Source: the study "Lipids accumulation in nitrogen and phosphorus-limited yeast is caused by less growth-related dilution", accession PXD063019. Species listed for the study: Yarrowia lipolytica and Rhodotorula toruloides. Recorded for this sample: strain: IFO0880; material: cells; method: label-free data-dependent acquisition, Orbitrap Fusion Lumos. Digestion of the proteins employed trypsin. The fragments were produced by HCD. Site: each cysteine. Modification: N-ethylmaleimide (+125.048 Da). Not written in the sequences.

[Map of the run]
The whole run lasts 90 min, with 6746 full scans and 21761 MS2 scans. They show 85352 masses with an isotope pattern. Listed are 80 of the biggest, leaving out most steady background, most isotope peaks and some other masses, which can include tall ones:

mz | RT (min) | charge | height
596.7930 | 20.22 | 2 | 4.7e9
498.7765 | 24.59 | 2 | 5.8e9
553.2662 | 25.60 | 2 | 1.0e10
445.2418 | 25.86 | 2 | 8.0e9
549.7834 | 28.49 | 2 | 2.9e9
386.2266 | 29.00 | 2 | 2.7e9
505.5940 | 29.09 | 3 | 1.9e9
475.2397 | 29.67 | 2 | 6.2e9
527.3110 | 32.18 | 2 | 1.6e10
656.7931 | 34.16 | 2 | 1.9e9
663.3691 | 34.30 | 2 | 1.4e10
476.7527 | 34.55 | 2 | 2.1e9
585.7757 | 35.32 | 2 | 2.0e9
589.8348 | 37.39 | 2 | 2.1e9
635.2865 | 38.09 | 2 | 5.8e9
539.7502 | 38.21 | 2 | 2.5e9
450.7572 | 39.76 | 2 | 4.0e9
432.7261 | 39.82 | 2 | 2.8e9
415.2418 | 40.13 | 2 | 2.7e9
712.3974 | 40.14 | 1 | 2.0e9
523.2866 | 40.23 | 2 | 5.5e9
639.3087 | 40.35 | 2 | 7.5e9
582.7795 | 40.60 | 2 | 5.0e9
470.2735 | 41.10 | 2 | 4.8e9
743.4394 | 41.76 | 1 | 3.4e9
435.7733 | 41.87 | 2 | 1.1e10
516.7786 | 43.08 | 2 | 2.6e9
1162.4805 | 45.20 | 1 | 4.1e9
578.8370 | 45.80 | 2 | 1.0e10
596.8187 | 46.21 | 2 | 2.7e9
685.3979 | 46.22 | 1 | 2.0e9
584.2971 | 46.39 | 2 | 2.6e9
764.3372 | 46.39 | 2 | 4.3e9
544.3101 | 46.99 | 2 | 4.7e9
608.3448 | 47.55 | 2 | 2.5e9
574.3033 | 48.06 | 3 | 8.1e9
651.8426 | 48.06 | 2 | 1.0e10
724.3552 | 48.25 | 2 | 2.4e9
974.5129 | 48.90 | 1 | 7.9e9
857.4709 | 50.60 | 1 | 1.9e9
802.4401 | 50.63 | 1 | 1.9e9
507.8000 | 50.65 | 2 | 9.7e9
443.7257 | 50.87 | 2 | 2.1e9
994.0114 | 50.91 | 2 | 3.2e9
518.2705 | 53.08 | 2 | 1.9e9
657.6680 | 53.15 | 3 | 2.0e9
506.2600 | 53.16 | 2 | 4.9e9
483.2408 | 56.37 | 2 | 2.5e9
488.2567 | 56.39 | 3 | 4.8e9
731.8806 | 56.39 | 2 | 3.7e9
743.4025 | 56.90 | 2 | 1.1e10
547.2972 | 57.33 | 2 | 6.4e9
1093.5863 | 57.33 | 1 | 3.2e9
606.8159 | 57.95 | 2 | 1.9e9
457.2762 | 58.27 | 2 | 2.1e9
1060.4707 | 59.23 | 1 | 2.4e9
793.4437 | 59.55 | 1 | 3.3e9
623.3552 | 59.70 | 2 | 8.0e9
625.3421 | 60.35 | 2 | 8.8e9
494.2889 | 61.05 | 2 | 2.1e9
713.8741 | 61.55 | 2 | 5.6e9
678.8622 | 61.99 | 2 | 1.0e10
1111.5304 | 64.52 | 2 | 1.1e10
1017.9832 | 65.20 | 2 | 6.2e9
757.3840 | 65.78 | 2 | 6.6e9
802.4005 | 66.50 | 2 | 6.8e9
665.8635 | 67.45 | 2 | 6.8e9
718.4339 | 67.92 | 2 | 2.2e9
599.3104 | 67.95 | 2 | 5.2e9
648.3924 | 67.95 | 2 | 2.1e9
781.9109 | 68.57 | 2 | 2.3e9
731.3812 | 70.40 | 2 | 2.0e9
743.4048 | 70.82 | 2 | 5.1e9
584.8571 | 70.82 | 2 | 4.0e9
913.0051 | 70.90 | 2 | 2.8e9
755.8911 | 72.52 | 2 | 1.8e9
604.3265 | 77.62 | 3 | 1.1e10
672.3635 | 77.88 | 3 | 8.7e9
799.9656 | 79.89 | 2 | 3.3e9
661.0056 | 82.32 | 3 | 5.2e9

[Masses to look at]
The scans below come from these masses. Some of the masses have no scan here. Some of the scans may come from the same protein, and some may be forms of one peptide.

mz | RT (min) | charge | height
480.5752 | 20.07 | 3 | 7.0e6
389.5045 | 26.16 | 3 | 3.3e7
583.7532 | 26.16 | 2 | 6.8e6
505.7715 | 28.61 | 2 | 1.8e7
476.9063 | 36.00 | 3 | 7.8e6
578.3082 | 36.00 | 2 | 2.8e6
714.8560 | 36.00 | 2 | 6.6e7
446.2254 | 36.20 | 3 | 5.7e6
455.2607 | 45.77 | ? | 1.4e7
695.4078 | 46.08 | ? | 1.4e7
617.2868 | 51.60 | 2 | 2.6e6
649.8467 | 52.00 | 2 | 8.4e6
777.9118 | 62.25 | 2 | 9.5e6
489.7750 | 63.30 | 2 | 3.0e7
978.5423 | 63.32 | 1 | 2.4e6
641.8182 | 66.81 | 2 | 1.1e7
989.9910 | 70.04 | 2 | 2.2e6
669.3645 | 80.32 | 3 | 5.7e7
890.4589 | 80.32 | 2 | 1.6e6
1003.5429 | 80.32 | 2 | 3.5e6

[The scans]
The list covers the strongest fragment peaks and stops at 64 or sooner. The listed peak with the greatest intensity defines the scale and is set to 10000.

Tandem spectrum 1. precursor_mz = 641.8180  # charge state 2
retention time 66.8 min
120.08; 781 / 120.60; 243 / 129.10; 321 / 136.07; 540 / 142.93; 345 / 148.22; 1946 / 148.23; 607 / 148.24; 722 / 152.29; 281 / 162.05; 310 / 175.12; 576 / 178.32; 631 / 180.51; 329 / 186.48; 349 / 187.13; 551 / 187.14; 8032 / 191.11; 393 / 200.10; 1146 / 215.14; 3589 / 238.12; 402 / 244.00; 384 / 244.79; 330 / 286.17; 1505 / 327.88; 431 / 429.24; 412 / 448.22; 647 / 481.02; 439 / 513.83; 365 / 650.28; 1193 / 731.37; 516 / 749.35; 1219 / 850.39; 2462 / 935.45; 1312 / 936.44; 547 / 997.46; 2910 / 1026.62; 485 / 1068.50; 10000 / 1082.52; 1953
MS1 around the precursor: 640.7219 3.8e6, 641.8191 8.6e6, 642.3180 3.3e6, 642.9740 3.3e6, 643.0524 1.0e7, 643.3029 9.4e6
Peptide matches:
* TIAFTVSDWDK - 99%
Peaks accounted for: 120.08: Imm-F; 129.10: y1-H2O; 187.14: a2; 215.14: b2; 286.17: b3; 448.22: y3; 650.28: y5; 749.35: y6; 850.39: y7; 997.46: y8; 1068.50: y9

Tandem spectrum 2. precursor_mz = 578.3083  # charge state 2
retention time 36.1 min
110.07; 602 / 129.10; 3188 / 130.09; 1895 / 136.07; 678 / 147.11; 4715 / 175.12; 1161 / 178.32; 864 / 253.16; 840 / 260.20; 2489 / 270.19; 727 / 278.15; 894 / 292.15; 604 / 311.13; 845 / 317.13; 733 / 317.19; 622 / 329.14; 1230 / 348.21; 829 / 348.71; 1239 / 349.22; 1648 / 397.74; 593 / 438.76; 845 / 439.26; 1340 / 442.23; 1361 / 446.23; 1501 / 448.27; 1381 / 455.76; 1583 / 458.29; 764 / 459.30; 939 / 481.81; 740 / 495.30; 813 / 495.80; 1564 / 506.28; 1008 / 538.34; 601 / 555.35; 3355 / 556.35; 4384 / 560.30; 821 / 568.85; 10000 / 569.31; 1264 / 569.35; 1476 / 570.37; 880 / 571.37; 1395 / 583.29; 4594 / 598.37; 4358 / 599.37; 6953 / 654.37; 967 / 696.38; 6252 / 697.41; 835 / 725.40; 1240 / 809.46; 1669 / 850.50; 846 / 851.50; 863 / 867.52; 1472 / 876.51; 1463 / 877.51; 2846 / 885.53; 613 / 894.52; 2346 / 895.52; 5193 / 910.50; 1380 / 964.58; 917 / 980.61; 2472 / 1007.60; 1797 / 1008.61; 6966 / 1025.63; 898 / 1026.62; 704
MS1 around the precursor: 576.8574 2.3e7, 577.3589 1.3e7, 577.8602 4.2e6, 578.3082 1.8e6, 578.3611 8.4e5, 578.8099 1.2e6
Peptide matches:
* SGTTILHEAAR - 99%
Peaks accounted for: 110.07: Imm-H; 175.12: y1; 292.15: y5++; 317.19: y3; 329.14: b4-H2O; 442.23: b5-H2O; 446.23: y4; 455.76: y8++; 506.28: y9++; 583.29: y5; 696.38: y6; 809.46: y7; 910.50: y8

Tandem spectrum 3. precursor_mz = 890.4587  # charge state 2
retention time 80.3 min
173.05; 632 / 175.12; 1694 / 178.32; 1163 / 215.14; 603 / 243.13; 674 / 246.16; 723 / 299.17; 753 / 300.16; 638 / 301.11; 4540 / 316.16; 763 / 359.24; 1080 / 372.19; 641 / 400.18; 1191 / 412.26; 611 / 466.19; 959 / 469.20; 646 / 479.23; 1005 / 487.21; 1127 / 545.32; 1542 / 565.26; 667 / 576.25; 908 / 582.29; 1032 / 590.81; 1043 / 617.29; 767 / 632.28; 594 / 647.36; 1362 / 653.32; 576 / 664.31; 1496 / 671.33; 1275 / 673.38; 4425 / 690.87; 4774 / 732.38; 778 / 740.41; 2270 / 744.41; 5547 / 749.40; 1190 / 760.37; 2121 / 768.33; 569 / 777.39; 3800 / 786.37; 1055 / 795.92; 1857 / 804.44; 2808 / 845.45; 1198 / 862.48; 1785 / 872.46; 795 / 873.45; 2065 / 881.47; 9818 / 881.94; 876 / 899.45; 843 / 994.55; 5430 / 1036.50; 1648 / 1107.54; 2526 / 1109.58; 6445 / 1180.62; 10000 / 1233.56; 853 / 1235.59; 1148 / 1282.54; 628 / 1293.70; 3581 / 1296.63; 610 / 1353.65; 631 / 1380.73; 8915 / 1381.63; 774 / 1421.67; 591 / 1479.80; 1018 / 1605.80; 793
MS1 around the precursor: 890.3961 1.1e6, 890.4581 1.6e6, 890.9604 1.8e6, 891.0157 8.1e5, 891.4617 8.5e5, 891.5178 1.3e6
Peptide matches:
* GDQVSLADLHAGAWLAR - 99%
Peaks accounted for: 173.05: b2; 175.12: y1; 246.16: y2; 300.16: LAD internal; 301.11: b3; 359.24: y3; 372.19: a4; 400.18: b4; 469.20: b5-H2O; 487.21: b5; 545.32: y4; 582.29: b6-H2O; 590.81: y11++; 647.36: y12++; 653.32: b7-H2O; 671.33: b7; 673.38: y6; 690.87: y13++; 740.41: y14++; 744.41: y7; 786.37: b8; 795.92: y15-NH3++; 804.44: y15++; 881.47: y8; 881.94: prec-NH3++; 899.45: b9; 994.55: y9; 1036.50: b10; 1107.54: b11; 1109.58: y10; 1180.62: y11; 1235.59: b13; 1293.70: y12; 1380.73: y13; 1421.67: b14; 1479.80: y14; 1605.80: b16

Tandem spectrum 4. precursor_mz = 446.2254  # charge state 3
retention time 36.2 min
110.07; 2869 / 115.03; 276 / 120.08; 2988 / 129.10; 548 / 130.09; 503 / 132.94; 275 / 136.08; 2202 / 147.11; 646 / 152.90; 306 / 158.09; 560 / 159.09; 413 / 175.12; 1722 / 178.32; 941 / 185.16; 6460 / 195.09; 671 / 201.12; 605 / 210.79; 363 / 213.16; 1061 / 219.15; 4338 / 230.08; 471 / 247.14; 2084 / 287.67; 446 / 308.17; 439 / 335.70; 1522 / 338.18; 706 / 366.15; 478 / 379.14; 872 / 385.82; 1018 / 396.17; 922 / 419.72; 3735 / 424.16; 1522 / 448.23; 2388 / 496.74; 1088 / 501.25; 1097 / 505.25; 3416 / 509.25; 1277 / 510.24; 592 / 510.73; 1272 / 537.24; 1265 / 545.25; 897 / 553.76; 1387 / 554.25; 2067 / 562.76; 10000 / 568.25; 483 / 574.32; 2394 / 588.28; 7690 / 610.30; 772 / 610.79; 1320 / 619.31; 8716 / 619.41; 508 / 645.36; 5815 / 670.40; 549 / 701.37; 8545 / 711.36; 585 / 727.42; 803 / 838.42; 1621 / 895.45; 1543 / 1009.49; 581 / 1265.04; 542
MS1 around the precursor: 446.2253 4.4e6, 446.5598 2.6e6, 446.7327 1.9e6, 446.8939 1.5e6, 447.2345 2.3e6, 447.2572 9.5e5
Peptide matches:
* VLDNGHLSYYR - 99%
Peaks accounted for: 110.07: Imm-H; 136.08: Imm-Y; 158.09: y1-NH3; 175.12: y1; 185.16: a2; 195.09: GH internal; 201.12: LS internal; 213.16: b2; 230.08: DN internal; 308.17: GHL internal; 338.18: y2; 419.72: y6++; 424.16: DNGH internal; 448.23: y7++; 496.74: y8-NH3++; 501.25: y3; 505.25: y8++; 553.76: y9-H2O++; 554.25: y9-NH3++; 562.76: y9++; 588.28: y4; 610.30: y10-H2O++; 610.79: y10-NH3++; 619.31: y10++; 701.37: y5; 838.42: y6; 895.45: y7; 1009.49: y8

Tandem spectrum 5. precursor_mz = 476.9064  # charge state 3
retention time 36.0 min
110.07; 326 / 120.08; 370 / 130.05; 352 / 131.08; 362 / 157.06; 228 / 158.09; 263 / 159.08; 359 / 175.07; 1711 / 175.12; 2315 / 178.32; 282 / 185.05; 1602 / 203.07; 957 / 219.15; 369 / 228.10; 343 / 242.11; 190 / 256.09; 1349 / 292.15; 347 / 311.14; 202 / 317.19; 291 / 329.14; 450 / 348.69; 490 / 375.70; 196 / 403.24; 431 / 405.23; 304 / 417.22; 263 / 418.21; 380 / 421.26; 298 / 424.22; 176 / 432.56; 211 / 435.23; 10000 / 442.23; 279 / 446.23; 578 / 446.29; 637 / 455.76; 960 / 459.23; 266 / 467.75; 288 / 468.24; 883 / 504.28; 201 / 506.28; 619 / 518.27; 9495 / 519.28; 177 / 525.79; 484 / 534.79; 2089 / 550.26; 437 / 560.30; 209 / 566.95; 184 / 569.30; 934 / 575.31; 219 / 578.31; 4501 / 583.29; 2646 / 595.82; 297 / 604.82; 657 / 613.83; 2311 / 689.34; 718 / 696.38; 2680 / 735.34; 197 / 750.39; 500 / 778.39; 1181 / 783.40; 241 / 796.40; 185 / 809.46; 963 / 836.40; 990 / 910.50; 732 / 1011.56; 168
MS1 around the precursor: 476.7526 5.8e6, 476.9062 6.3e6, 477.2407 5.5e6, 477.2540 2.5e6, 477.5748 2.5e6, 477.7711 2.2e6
Relative to scan 2, the neutral mass is about 273.10 Da heavier. The two peak together, so the shorter may have broken off the longer in the ion source. Recurring here: that scan's y4, y5, y5++, y6, y7, y8, y8++ and y9++.
Peptide matches:
* DSASGTTILHEAAR - 99%
Peaks accounted for: 110.07: Imm-H; 131.08: SA-CO internal; 158.09: y1-NH3; 159.08: SA internal; 175.07: a2; 175.12: y1; 185.05: b2-H2O; 203.07: b2; 256.09: b3-H2O; 292.15: y5++; 317.19: y3; 348.69: y6++; 405.23: y7++; 446.23: y4; 455.76: y8++; 506.28: y9++; 525.79: y10-H2O++; 534.79: y10++; 569.30: y11-H2O++; 578.31: y11++; 583.29: y5; 604.82: y12-H2O++; 613.83: y12++; 696.38: y6; 809.46: y7; 910.50: y8; 1011.56: y9

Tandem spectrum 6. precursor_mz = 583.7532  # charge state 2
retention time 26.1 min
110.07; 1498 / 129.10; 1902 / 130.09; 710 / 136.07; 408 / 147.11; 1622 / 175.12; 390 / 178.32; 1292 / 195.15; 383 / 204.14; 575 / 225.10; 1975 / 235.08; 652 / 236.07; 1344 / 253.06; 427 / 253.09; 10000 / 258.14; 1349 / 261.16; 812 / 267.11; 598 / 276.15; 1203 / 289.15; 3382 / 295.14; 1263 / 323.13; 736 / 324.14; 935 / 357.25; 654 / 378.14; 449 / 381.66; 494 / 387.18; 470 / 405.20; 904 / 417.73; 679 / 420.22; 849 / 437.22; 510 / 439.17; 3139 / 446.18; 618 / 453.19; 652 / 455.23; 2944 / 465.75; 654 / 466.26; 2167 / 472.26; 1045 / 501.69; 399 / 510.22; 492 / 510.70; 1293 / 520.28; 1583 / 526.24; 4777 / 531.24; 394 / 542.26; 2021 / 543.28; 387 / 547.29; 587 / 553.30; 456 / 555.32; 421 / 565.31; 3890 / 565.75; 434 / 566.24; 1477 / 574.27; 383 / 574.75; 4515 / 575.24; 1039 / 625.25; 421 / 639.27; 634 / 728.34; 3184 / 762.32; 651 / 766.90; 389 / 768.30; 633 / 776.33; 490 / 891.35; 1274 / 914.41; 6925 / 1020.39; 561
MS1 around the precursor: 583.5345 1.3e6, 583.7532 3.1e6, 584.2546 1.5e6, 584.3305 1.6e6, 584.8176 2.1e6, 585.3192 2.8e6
Peptide matches:
* DHWWHEEK - 99%
Peaks accounted for: 110.07: Imm-H; 129.10: y1-H2O; 130.09: y1-NH3; 147.11: y1; 225.10: a2; 235.08: b2-H2O; 253.09: b2; 258.14: y2-H2O; 267.11: HE internal; 276.15: y2; 381.66: b5++; 387.18: y3-H2O; 405.20: y3; 439.17: b3; 446.18: b6++; 453.19: WHE internal; 501.69: b7-H2O++; 510.22: HWW internal; 510.70: b7++; 526.24: y7++; 542.26: y4; 574.75: prec-H2O++; 575.24: prec-NH3++; 625.25: b4; 639.27: WWHE internal; 728.34: y5; 762.32: b5; 891.35: b6; 914.41: y6; 1020.39: b7

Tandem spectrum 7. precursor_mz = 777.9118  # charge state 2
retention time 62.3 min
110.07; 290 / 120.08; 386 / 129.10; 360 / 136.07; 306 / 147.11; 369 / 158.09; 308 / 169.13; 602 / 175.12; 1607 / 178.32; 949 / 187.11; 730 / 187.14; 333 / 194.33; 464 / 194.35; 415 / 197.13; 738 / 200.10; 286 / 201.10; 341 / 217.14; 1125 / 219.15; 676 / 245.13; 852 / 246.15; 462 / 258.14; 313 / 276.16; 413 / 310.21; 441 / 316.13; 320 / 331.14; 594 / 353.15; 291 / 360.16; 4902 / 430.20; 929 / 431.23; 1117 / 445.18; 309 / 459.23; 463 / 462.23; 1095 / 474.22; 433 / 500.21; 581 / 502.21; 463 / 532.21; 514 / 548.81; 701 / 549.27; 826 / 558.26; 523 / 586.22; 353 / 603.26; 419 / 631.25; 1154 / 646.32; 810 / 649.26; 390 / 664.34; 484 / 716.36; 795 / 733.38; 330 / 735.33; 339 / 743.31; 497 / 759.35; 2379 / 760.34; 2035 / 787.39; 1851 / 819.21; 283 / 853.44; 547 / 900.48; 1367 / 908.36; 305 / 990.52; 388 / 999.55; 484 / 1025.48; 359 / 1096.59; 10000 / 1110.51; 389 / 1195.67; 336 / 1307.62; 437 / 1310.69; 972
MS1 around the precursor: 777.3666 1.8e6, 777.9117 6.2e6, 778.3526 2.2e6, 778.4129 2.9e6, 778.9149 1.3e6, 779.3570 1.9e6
Peptide matches:
* LMDVPVIATEQNPK - 99%
Peaks accounted for: 129.10: y1-H2O; 147.11: y1; 169.13: VP-CO internal; 197.13: VP internal; 217.14: a2; 245.13: b2; 310.21: PVI internal; 360.16: b3; 431.23: a4; 459.23: b4; 548.81: y10++; 716.36: y6; 787.39: y7; 900.48: y8; 1096.59: y10; 1195.67: y11; 1310.69: y12

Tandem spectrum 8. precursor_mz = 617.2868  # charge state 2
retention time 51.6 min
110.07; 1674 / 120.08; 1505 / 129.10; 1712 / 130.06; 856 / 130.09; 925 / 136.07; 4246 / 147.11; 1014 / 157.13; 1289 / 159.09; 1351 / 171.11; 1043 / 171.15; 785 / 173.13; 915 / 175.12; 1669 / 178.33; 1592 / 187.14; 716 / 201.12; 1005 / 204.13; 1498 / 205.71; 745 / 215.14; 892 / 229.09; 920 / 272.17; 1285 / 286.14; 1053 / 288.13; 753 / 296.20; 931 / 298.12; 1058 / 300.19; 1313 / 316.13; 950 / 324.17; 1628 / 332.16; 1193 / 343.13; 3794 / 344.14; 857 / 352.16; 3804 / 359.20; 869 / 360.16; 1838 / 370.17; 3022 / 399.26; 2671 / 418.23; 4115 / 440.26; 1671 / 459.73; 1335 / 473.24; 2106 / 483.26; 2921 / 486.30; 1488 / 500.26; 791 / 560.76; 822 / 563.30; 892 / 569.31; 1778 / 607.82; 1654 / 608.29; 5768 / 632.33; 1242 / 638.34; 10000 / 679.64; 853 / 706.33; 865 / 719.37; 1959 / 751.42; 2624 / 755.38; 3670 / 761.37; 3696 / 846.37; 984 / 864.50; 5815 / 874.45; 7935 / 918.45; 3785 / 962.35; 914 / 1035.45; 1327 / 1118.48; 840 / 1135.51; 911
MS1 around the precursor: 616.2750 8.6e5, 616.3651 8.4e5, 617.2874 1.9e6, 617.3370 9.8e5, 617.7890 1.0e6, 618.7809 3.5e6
Peptide matches:
* EWYWEHVGK - 99%
Peaks accounted for: 110.07: Imm-H; 129.10: y1-H2O; 130.09: y1-NH3; 136.07: Imm-Y; 147.11: y1; 159.09: Imm-W; 204.13: y2; 288.13: a2; 298.12: b2-H2O; 316.13: b2; 440.26: y4; 459.73: y7++; 569.31: y5; 608.29: prec-H2O++; 755.38: y6; 918.45: y7

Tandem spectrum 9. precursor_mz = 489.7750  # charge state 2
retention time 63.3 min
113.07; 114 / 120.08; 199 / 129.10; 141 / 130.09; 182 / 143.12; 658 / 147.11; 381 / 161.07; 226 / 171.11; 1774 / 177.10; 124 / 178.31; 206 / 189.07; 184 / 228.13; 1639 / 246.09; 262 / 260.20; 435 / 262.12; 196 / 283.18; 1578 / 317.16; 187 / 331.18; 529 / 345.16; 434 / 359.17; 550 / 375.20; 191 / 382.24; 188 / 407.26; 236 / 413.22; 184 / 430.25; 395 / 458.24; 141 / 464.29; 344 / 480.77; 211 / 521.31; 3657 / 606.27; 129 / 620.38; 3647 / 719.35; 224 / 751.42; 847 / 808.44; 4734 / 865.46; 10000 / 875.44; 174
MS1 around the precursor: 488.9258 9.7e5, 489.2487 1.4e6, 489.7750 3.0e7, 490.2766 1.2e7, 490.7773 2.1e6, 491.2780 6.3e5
Peptide matches:
* LGGMVGGFLK - 99%
Peaks accounted for: 120.08: Imm-F; 129.10: y1-H2O; 130.09: y1-NH3; 143.12: a2; 147.11: y1; 161.07: GM-CO internal; 171.11: b2; 189.07: GM internal; 228.13: b3; 246.09: GGM internal; 260.20: y2; 262.12: GGF internal; 331.18: a4; 345.16: GGMV internal; 359.17: b4; 375.20: GGFL internal; 407.26: y3; 430.25: a5; 458.24: b5; 464.29: y4; 480.77: prec-H2O++; 521.31: y5; 620.38: y6; 719.35: b8; 751.42: y7; 808.44: y8; 865.46: y9

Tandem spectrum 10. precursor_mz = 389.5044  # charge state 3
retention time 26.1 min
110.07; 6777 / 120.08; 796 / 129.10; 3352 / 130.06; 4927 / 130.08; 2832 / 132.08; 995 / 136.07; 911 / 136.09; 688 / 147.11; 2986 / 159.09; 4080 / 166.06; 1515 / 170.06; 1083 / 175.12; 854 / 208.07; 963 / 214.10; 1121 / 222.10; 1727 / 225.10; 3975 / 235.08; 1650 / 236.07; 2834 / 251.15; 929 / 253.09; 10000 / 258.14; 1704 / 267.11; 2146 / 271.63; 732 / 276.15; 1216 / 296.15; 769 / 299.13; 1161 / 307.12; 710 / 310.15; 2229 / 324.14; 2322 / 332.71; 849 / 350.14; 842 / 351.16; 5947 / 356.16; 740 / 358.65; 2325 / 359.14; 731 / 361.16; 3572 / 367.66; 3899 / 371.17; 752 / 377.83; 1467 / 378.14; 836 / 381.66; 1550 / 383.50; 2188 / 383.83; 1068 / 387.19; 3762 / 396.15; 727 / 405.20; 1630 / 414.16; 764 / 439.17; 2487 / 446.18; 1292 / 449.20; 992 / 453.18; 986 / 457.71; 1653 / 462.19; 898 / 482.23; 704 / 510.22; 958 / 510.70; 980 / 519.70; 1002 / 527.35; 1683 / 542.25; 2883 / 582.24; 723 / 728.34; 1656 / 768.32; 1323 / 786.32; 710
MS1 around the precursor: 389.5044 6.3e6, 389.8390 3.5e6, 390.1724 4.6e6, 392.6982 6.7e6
The same neutral mass as scan 6, in a different charge state and at about the same time. The peaks in common include scan 6's b5++, b6++, b7++, y1, y2, y3, y4 and y5.
Peptide matches:
* DHWWHEEK - 99%
Peaks accounted for: 110.07: Imm-H; 129.10: y1-H2O; 130.08: y1-NH3; 147.11: y1; 159.09: Imm-W; 225.10: a2; 235.08: b2-H2O; 253.09: b2; 258.14: y2-H2O; 267.11: HE internal; 271.63: y4++; 276.15: y2; 296.15: HW-CO internal; 324.14: HW internal; 351.16: y7+++; 356.16: y5-NH3++; 378.14: HEE-H2O internal; 381.66: b5++; 383.50: prec-H2O+++; 383.83: prec-NH3+++; 387.19: y3-H2O; 396.15: HEE internal; 405.20: y3; 439.17: b3; 446.18: b6++; 449.20: y6-NH3++; 453.18: WHE internal; 457.71: y6++; 510.22: HWW internal; 510.70: b7++; 542.25: y4; 728.34: y5

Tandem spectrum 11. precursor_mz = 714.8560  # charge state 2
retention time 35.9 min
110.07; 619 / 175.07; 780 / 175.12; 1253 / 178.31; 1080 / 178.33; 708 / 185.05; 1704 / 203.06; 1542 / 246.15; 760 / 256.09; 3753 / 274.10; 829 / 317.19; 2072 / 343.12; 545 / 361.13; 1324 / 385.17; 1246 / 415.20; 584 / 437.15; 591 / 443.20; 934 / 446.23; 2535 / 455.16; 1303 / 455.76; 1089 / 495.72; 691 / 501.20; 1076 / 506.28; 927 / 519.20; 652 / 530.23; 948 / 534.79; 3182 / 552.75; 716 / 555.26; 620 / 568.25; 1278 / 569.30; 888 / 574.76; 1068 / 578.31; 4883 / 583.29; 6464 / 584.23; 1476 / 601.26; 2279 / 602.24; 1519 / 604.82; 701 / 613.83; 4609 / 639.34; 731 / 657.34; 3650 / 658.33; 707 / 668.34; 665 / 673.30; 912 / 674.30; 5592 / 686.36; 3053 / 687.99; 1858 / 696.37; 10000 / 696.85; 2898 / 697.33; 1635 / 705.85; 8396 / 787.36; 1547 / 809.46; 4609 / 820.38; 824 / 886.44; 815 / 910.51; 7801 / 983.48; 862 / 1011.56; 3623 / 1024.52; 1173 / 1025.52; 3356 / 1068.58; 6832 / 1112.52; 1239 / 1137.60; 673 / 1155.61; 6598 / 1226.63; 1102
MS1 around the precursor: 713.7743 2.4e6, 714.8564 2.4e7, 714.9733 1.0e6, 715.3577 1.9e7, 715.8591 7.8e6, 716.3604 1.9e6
The same neutral mass as scan 5, in a different charge state and at about the same time. The peaks in common include scan 5's y7, y8, y8++, y9, y9++, y10++, y11++ and y12++.
Peptide matches:
* DSASGTTILHEAAR - 99%
Peaks accounted for: 110.07: Imm-H; 175.07: a2; 175.12: y1; 185.05: b2-H2O; 203.06: b2; 246.15: y2; 256.09: b3-H2O; 274.10: b3; 317.19: y3; 343.12: b4-H2O; 361.13: b4; 446.23: y4; 455.76: y8++; 501.20: b6-H2O; 506.28: y9++; 519.20: b6; 534.79: y10++; 569.30: y11-H2O++; 578.31: y11++; 583.29: y5; 602.24: b7-H2O; 604.82: y12-H2O++; 613.83: y12++; 657.34: y13++; 696.37: y6; 705.85: prec-H2O++; 809.46: y7; 910.51: y8; 983.48: b10; 1011.56: y9; 1068.58: y10; 1112.52: b11; 1137.60: y11-H2O; 1155.61: y11

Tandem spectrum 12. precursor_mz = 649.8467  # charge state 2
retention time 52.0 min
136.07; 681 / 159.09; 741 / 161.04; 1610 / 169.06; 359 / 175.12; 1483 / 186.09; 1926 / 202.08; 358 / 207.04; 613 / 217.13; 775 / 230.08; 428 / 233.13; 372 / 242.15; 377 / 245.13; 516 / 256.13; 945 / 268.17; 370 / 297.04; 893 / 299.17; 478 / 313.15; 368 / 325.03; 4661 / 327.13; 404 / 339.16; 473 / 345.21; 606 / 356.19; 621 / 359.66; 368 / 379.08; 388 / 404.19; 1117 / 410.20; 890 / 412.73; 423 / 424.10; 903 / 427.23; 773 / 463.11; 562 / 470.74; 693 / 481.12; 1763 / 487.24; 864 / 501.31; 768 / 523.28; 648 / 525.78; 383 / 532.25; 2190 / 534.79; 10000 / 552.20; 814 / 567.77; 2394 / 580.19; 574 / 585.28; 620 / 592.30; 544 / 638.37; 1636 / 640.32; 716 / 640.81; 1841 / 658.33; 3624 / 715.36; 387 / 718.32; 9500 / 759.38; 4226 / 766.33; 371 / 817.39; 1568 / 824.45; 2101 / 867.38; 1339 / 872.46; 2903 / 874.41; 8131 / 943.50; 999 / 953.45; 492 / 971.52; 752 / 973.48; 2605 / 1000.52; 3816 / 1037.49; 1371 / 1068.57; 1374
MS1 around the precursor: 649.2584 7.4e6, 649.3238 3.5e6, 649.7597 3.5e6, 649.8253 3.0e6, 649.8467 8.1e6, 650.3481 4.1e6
Peptide matches:
* ANLGAITPAMSPR - 99%
Peaks accounted for: 169.06: b2-NH3; 175.12: y1; 186.09: b2; 242.15: LGA internal; 299.17: b3; 339.16: b4-NH3; 356.19: b4; 410.20: b5-NH3; 427.23: b5; 523.28: b6-NH3; 640.32: y6-H2O; 658.33: y6; 759.38: y7; 872.46: y8; 943.50: y9; 1000.52: y10

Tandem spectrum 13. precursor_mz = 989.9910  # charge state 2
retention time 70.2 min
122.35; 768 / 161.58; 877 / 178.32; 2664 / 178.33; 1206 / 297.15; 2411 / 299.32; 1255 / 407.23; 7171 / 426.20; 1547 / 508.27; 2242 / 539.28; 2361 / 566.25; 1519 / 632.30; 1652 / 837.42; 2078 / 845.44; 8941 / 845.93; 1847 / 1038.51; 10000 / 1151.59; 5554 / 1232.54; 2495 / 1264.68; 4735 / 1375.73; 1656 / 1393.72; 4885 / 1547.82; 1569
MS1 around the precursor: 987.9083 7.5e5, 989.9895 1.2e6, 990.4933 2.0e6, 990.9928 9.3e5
Peptide matches:
* MSAPAQELISNTDLTPYK - 90%
Peaks accounted for: 297.15: PAQ internal; 407.23: y3; 426.20: PAQE internal; 508.27: y4; 539.28: PAQEL internal; 837.42: y7; 845.44: y15++; 1038.51: y9; 1151.59: y10; 1264.68: y11; 1393.72: y12

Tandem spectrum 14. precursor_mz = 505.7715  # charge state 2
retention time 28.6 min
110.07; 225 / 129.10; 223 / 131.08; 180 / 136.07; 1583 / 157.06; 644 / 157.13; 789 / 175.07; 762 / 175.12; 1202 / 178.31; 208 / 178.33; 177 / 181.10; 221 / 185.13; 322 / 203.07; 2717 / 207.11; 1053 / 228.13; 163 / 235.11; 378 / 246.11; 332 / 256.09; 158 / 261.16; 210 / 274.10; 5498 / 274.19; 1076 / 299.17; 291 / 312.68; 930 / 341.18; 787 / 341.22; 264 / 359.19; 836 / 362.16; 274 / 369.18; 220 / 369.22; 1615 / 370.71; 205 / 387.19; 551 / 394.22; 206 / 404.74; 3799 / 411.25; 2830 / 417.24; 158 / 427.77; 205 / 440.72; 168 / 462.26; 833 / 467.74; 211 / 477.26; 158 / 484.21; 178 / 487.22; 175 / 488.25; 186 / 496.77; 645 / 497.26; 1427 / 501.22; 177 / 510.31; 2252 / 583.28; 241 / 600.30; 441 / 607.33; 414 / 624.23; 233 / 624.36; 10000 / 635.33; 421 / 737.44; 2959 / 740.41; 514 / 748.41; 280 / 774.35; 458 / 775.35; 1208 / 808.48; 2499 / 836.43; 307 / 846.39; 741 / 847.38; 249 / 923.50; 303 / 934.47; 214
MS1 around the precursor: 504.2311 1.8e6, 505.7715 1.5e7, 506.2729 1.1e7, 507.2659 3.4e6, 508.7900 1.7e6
Peptide matches:
* DASLNHVVR - 70%
* something else - 30%
Peaks accounted for: 110.07: Imm-H; 175.12: y1; 228.13: LN internal; 246.11: a3; 256.09: b3-H2O; 274.10: b3; 274.19: y2; 312.68: y5++; 359.19: a4; 369.18: b4-H2O; 369.22: y6++; 387.19: b4; 484.21: b5-NH3; 496.77: prec-H2O++; 497.26: prec-NH3++; 510.31: y4; 607.33: y5-NH3; 624.36: y5; 737.44: y6; 836.43: b8

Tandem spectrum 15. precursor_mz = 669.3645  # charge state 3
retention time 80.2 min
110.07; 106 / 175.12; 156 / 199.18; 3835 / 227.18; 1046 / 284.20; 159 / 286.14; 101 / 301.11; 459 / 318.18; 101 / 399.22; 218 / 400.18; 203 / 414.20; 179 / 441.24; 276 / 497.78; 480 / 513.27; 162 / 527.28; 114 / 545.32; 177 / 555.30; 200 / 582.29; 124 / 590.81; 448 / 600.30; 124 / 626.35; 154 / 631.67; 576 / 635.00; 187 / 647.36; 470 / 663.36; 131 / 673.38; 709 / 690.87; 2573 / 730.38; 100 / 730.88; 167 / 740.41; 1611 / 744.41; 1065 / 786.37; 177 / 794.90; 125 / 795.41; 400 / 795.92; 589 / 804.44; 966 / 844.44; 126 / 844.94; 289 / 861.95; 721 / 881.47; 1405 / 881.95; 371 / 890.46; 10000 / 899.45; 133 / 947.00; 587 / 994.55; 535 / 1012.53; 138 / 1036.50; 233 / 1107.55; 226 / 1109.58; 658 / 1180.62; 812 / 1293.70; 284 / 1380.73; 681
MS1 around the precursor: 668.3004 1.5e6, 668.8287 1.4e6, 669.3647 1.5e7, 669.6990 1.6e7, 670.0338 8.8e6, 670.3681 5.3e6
Against scan 3, the neutral mass is about 226.17 Da heavier. The two peak together, so the shorter may have broken off the longer in the ion source. The peaks in common include scan 3's y11, y11++, y12, y12++, y13, y13++, y14++ and y15++. Shifted by that mass: scan 3's b2 to 399.22 (b4 here), b3 to 527.28 (b5 here), b4 to 626.35 (b6 here), b8 to 1012.53 (b10 here).
Peptide matches:
* LIGDQVSLADLHAGAWLAR - 99%
Peaks accounted for: 110.07: Imm-H; 175.12: y1; 199.18: a2; 227.18: b2; 284.20: b3; 286.14: IGD internal; 301.11: GDQ internal; 399.22: b4; 400.18: GDQV internal; 414.20: IGDQ internal; 441.24: y8++; 497.78: y9++; 527.28: b5; 545.32: y4; 555.30: y10++; 590.81: y11++; 626.35: b6; 631.67: y18+++; 647.36: y12++; 663.36: prec-H2O+++; 673.38: y6; 690.87: y13++; 740.41: y14++; 744.41: y7; 795.92: y15-NH3++; 804.44: y15++; 861.95: y16++; 881.47: y8; 881.95: y17-NH3++; 890.46: y17++; 947.00: y18++; 994.55: y9; 1012.53: b10; 1109.58: y10; 1180.62: y11; 1293.70: y12; 1380.73: y13

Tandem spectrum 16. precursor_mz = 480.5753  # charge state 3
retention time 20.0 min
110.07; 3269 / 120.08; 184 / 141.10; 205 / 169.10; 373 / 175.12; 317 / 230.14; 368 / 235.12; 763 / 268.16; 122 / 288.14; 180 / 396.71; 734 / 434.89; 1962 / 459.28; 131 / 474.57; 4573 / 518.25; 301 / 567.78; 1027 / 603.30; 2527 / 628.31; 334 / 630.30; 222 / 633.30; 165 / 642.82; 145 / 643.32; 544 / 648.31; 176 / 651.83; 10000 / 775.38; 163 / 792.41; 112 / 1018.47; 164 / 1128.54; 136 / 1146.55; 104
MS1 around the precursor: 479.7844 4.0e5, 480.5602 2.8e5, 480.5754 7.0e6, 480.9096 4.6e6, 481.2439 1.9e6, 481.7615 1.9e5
Peptide matches:
* HPAVNEFGEQRR - 99%
Peaks accounted for: 110.07: Imm-H; 120.08: Imm-F; 141.10: PA-CO internal; 169.10: PA internal; 175.12: y1; 230.14: y3++; 235.12: b2; 268.16: PAV internal; 288.14: b3-H2O; 396.71: y6++; 434.89: y11+++; 459.28: y3; 474.57: prec-H2O+++; 518.25: y8++; 567.78: y9++; 603.30: y10++; 628.31: y5-NH3; 630.30: b6-H2O; 633.30: b11++; 642.82: y11-H2O++; 643.32: y11-NH3++; 648.31: b6; 651.83: y11++; 775.38: y6-NH3; 792.41: y6; 1018.47: y8-NH3

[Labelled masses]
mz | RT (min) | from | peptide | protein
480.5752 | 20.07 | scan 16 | HPAVNEFGEQRR | BY PROTMAP: gi|647398251|emb|CDR41975.1| RHTO0S06e08416g2_1 [Rhodosporidium toruloides] (A0A0K3CCC4)
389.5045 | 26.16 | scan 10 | DHWWHEEK | Acetyl-coenzyme A synthetase (A0A2T0A8A9)
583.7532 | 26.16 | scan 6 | DHWWHEEK | Acetyl-coenzyme A synthetase (A0A2T0A8A9)
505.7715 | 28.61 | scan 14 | DASLNHVVR (uncertain) | -
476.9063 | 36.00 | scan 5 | DSASGTTILHEAAR | BY PROTMAP: gi|647398251|emb|CDR41975.1| RHTO0S06e08416g2_1 [Rhodosporidium toruloides] (A0A0K3CCC4)
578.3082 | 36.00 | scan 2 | SGTTILHEAAR | BY PROTMAP: gi|647398251|emb|CDR41975.1| RHTO0S06e08416g2_1 [Rhodosporidium toruloides] (A0A0K3CCC4)
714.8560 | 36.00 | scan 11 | DSASGTTILHEAAR | BY PROTMAP: gi|647398251|emb|CDR41975.1| RHTO0S06e08416g2_1 [Rhodosporidium toruloides] (A0A0K3CCC4)
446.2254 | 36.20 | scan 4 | VLDNGHLSYYR | BY PROTMAP: gi|647398251|emb|CDR41975.1| RHTO0S06e08416g2_1 [Rhodosporidium toruloides] (A0A0K3CCC4)
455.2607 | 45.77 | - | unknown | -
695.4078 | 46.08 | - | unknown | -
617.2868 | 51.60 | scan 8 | EWYWEHVGK | Acetyl-coenzyme A synthetase (A0A2T0A8A9)
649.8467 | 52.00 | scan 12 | ANLGAITPAMSPR | BY PROTMAP: gi|647398251|emb|CDR41975.1| RHTO0S06e08416g2_1 [Rhodosporidium toruloides] (A0A0K3CCC4)
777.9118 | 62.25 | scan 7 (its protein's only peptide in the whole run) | LMDVPVIATEQNPK | BY PROTMAP: gi|342321441|gb|EGU13375.1| putative Chloride channel [Rhodotorula glutinis ATCC 204091] (A0A0K3CEH9) (rests on one peptide)
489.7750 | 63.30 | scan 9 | LGGMVGGFLK | BY PROTMAP: gi|472583343|gb|EMS20986.1| Glutathione S-transferase [Rhodosporidium toruloides NP11] gi|647401746|emb|CDR48101.1| RHTO0S16e01266g1_1 [Rhodosporidium toruloides] (A0A0K3CDI5)
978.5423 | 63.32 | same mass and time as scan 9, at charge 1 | LGGMVGGFLK | BY PROTMAP: gi|472583343|gb|EMS20986.1| Glutathione S-transferase [Rhodosporidium toruloides NP11] gi|647401746|emb|CDR48101.1| RHTO0S16e01266g1_1 [Rhodosporidium toruloides] (A0A0K3CDI5)
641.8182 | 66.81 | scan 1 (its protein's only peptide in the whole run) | TIAFTVSDWDK | PSD2 (rests on one peptide)
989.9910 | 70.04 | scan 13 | MSAPAQELISNTDLTPYK | BY PROTMAP: gi|647398251|emb|CDR41975.1| RHTO0S06e08416g2_1 [Rhodosporidium toruloides] (A0A0K3CCC4)
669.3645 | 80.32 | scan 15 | LIGDQVSLADLHAGAWLAR | BY PROTMAP: gi|472583343|gb|EMS20986.1| Glutathione S-transferase [Rhodosporidium toruloides NP11] gi|647401746|emb|CDR48101.1| RHTO0S16e01266g1_1 [Rhodosporidium toruloides] (A0A0K3CDI5)
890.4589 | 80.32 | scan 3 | GDQVSLADLHAGAWLAR | BY PROTMAP: gi|472583343|gb|EMS20986.1| Glutathione S-transferase [Rhodosporidium toruloides NP11] gi|647401746|emb|CDR48101.1| RHTO0S16e01266g1_1 [Rhodosporidium toruloides] (A0A0K3CDI5)
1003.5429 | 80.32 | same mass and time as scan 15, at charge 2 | LIGDQVSLADLHAGAWLAR | BY PROTMAP: gi|472583343|gb|EMS20986.1| Glutathione S-transferase [Rhodosporidium toruloides NP11] gi|647401746|emb|CDR48101.1| RHTO0S16e01266g1_1 [Rhodosporidium toruloides] (A0A0K3CDI5)

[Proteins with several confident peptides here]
- Scans 2, 4, 5, 11, 12, 13 and 16: 6 peptides of BY PROTMAP: gi|647398251|emb|CDR41975.1| RHTO0S06e08416g2_1 [Rhodosporidium toruloides] (FGENESH: predicted gene_3.517, A0A0K3CCC4). These scans cover residues 88-99, 277-290, 388-398, 646-658 and 780-797 of its 1237 residues.
- Scans 3, 9 and 15: 3 peptides of BY PROTMAP: gi|472583343|gb|EMS20986.1| Glutathione S-transferase [Rhodosporidium toruloides NP11] gi|647401746|emb|CDR48101.1| RHTO0S16e01266g1_1 [Rhodosporidium toruloides] (FGENESH: predicted gene_2.276, A0A0K3CDI5). These scans cover residues 152-161 and 237-255 of its 310 residues.
- Scans 6, 8 and 10: 2 peptides of Acetyl-coenzyme A synthetase (AAT19DRAFT_14597, A0A2T0A8A9). These scans cover residues 240-247 and 402-410 of its 660 residues.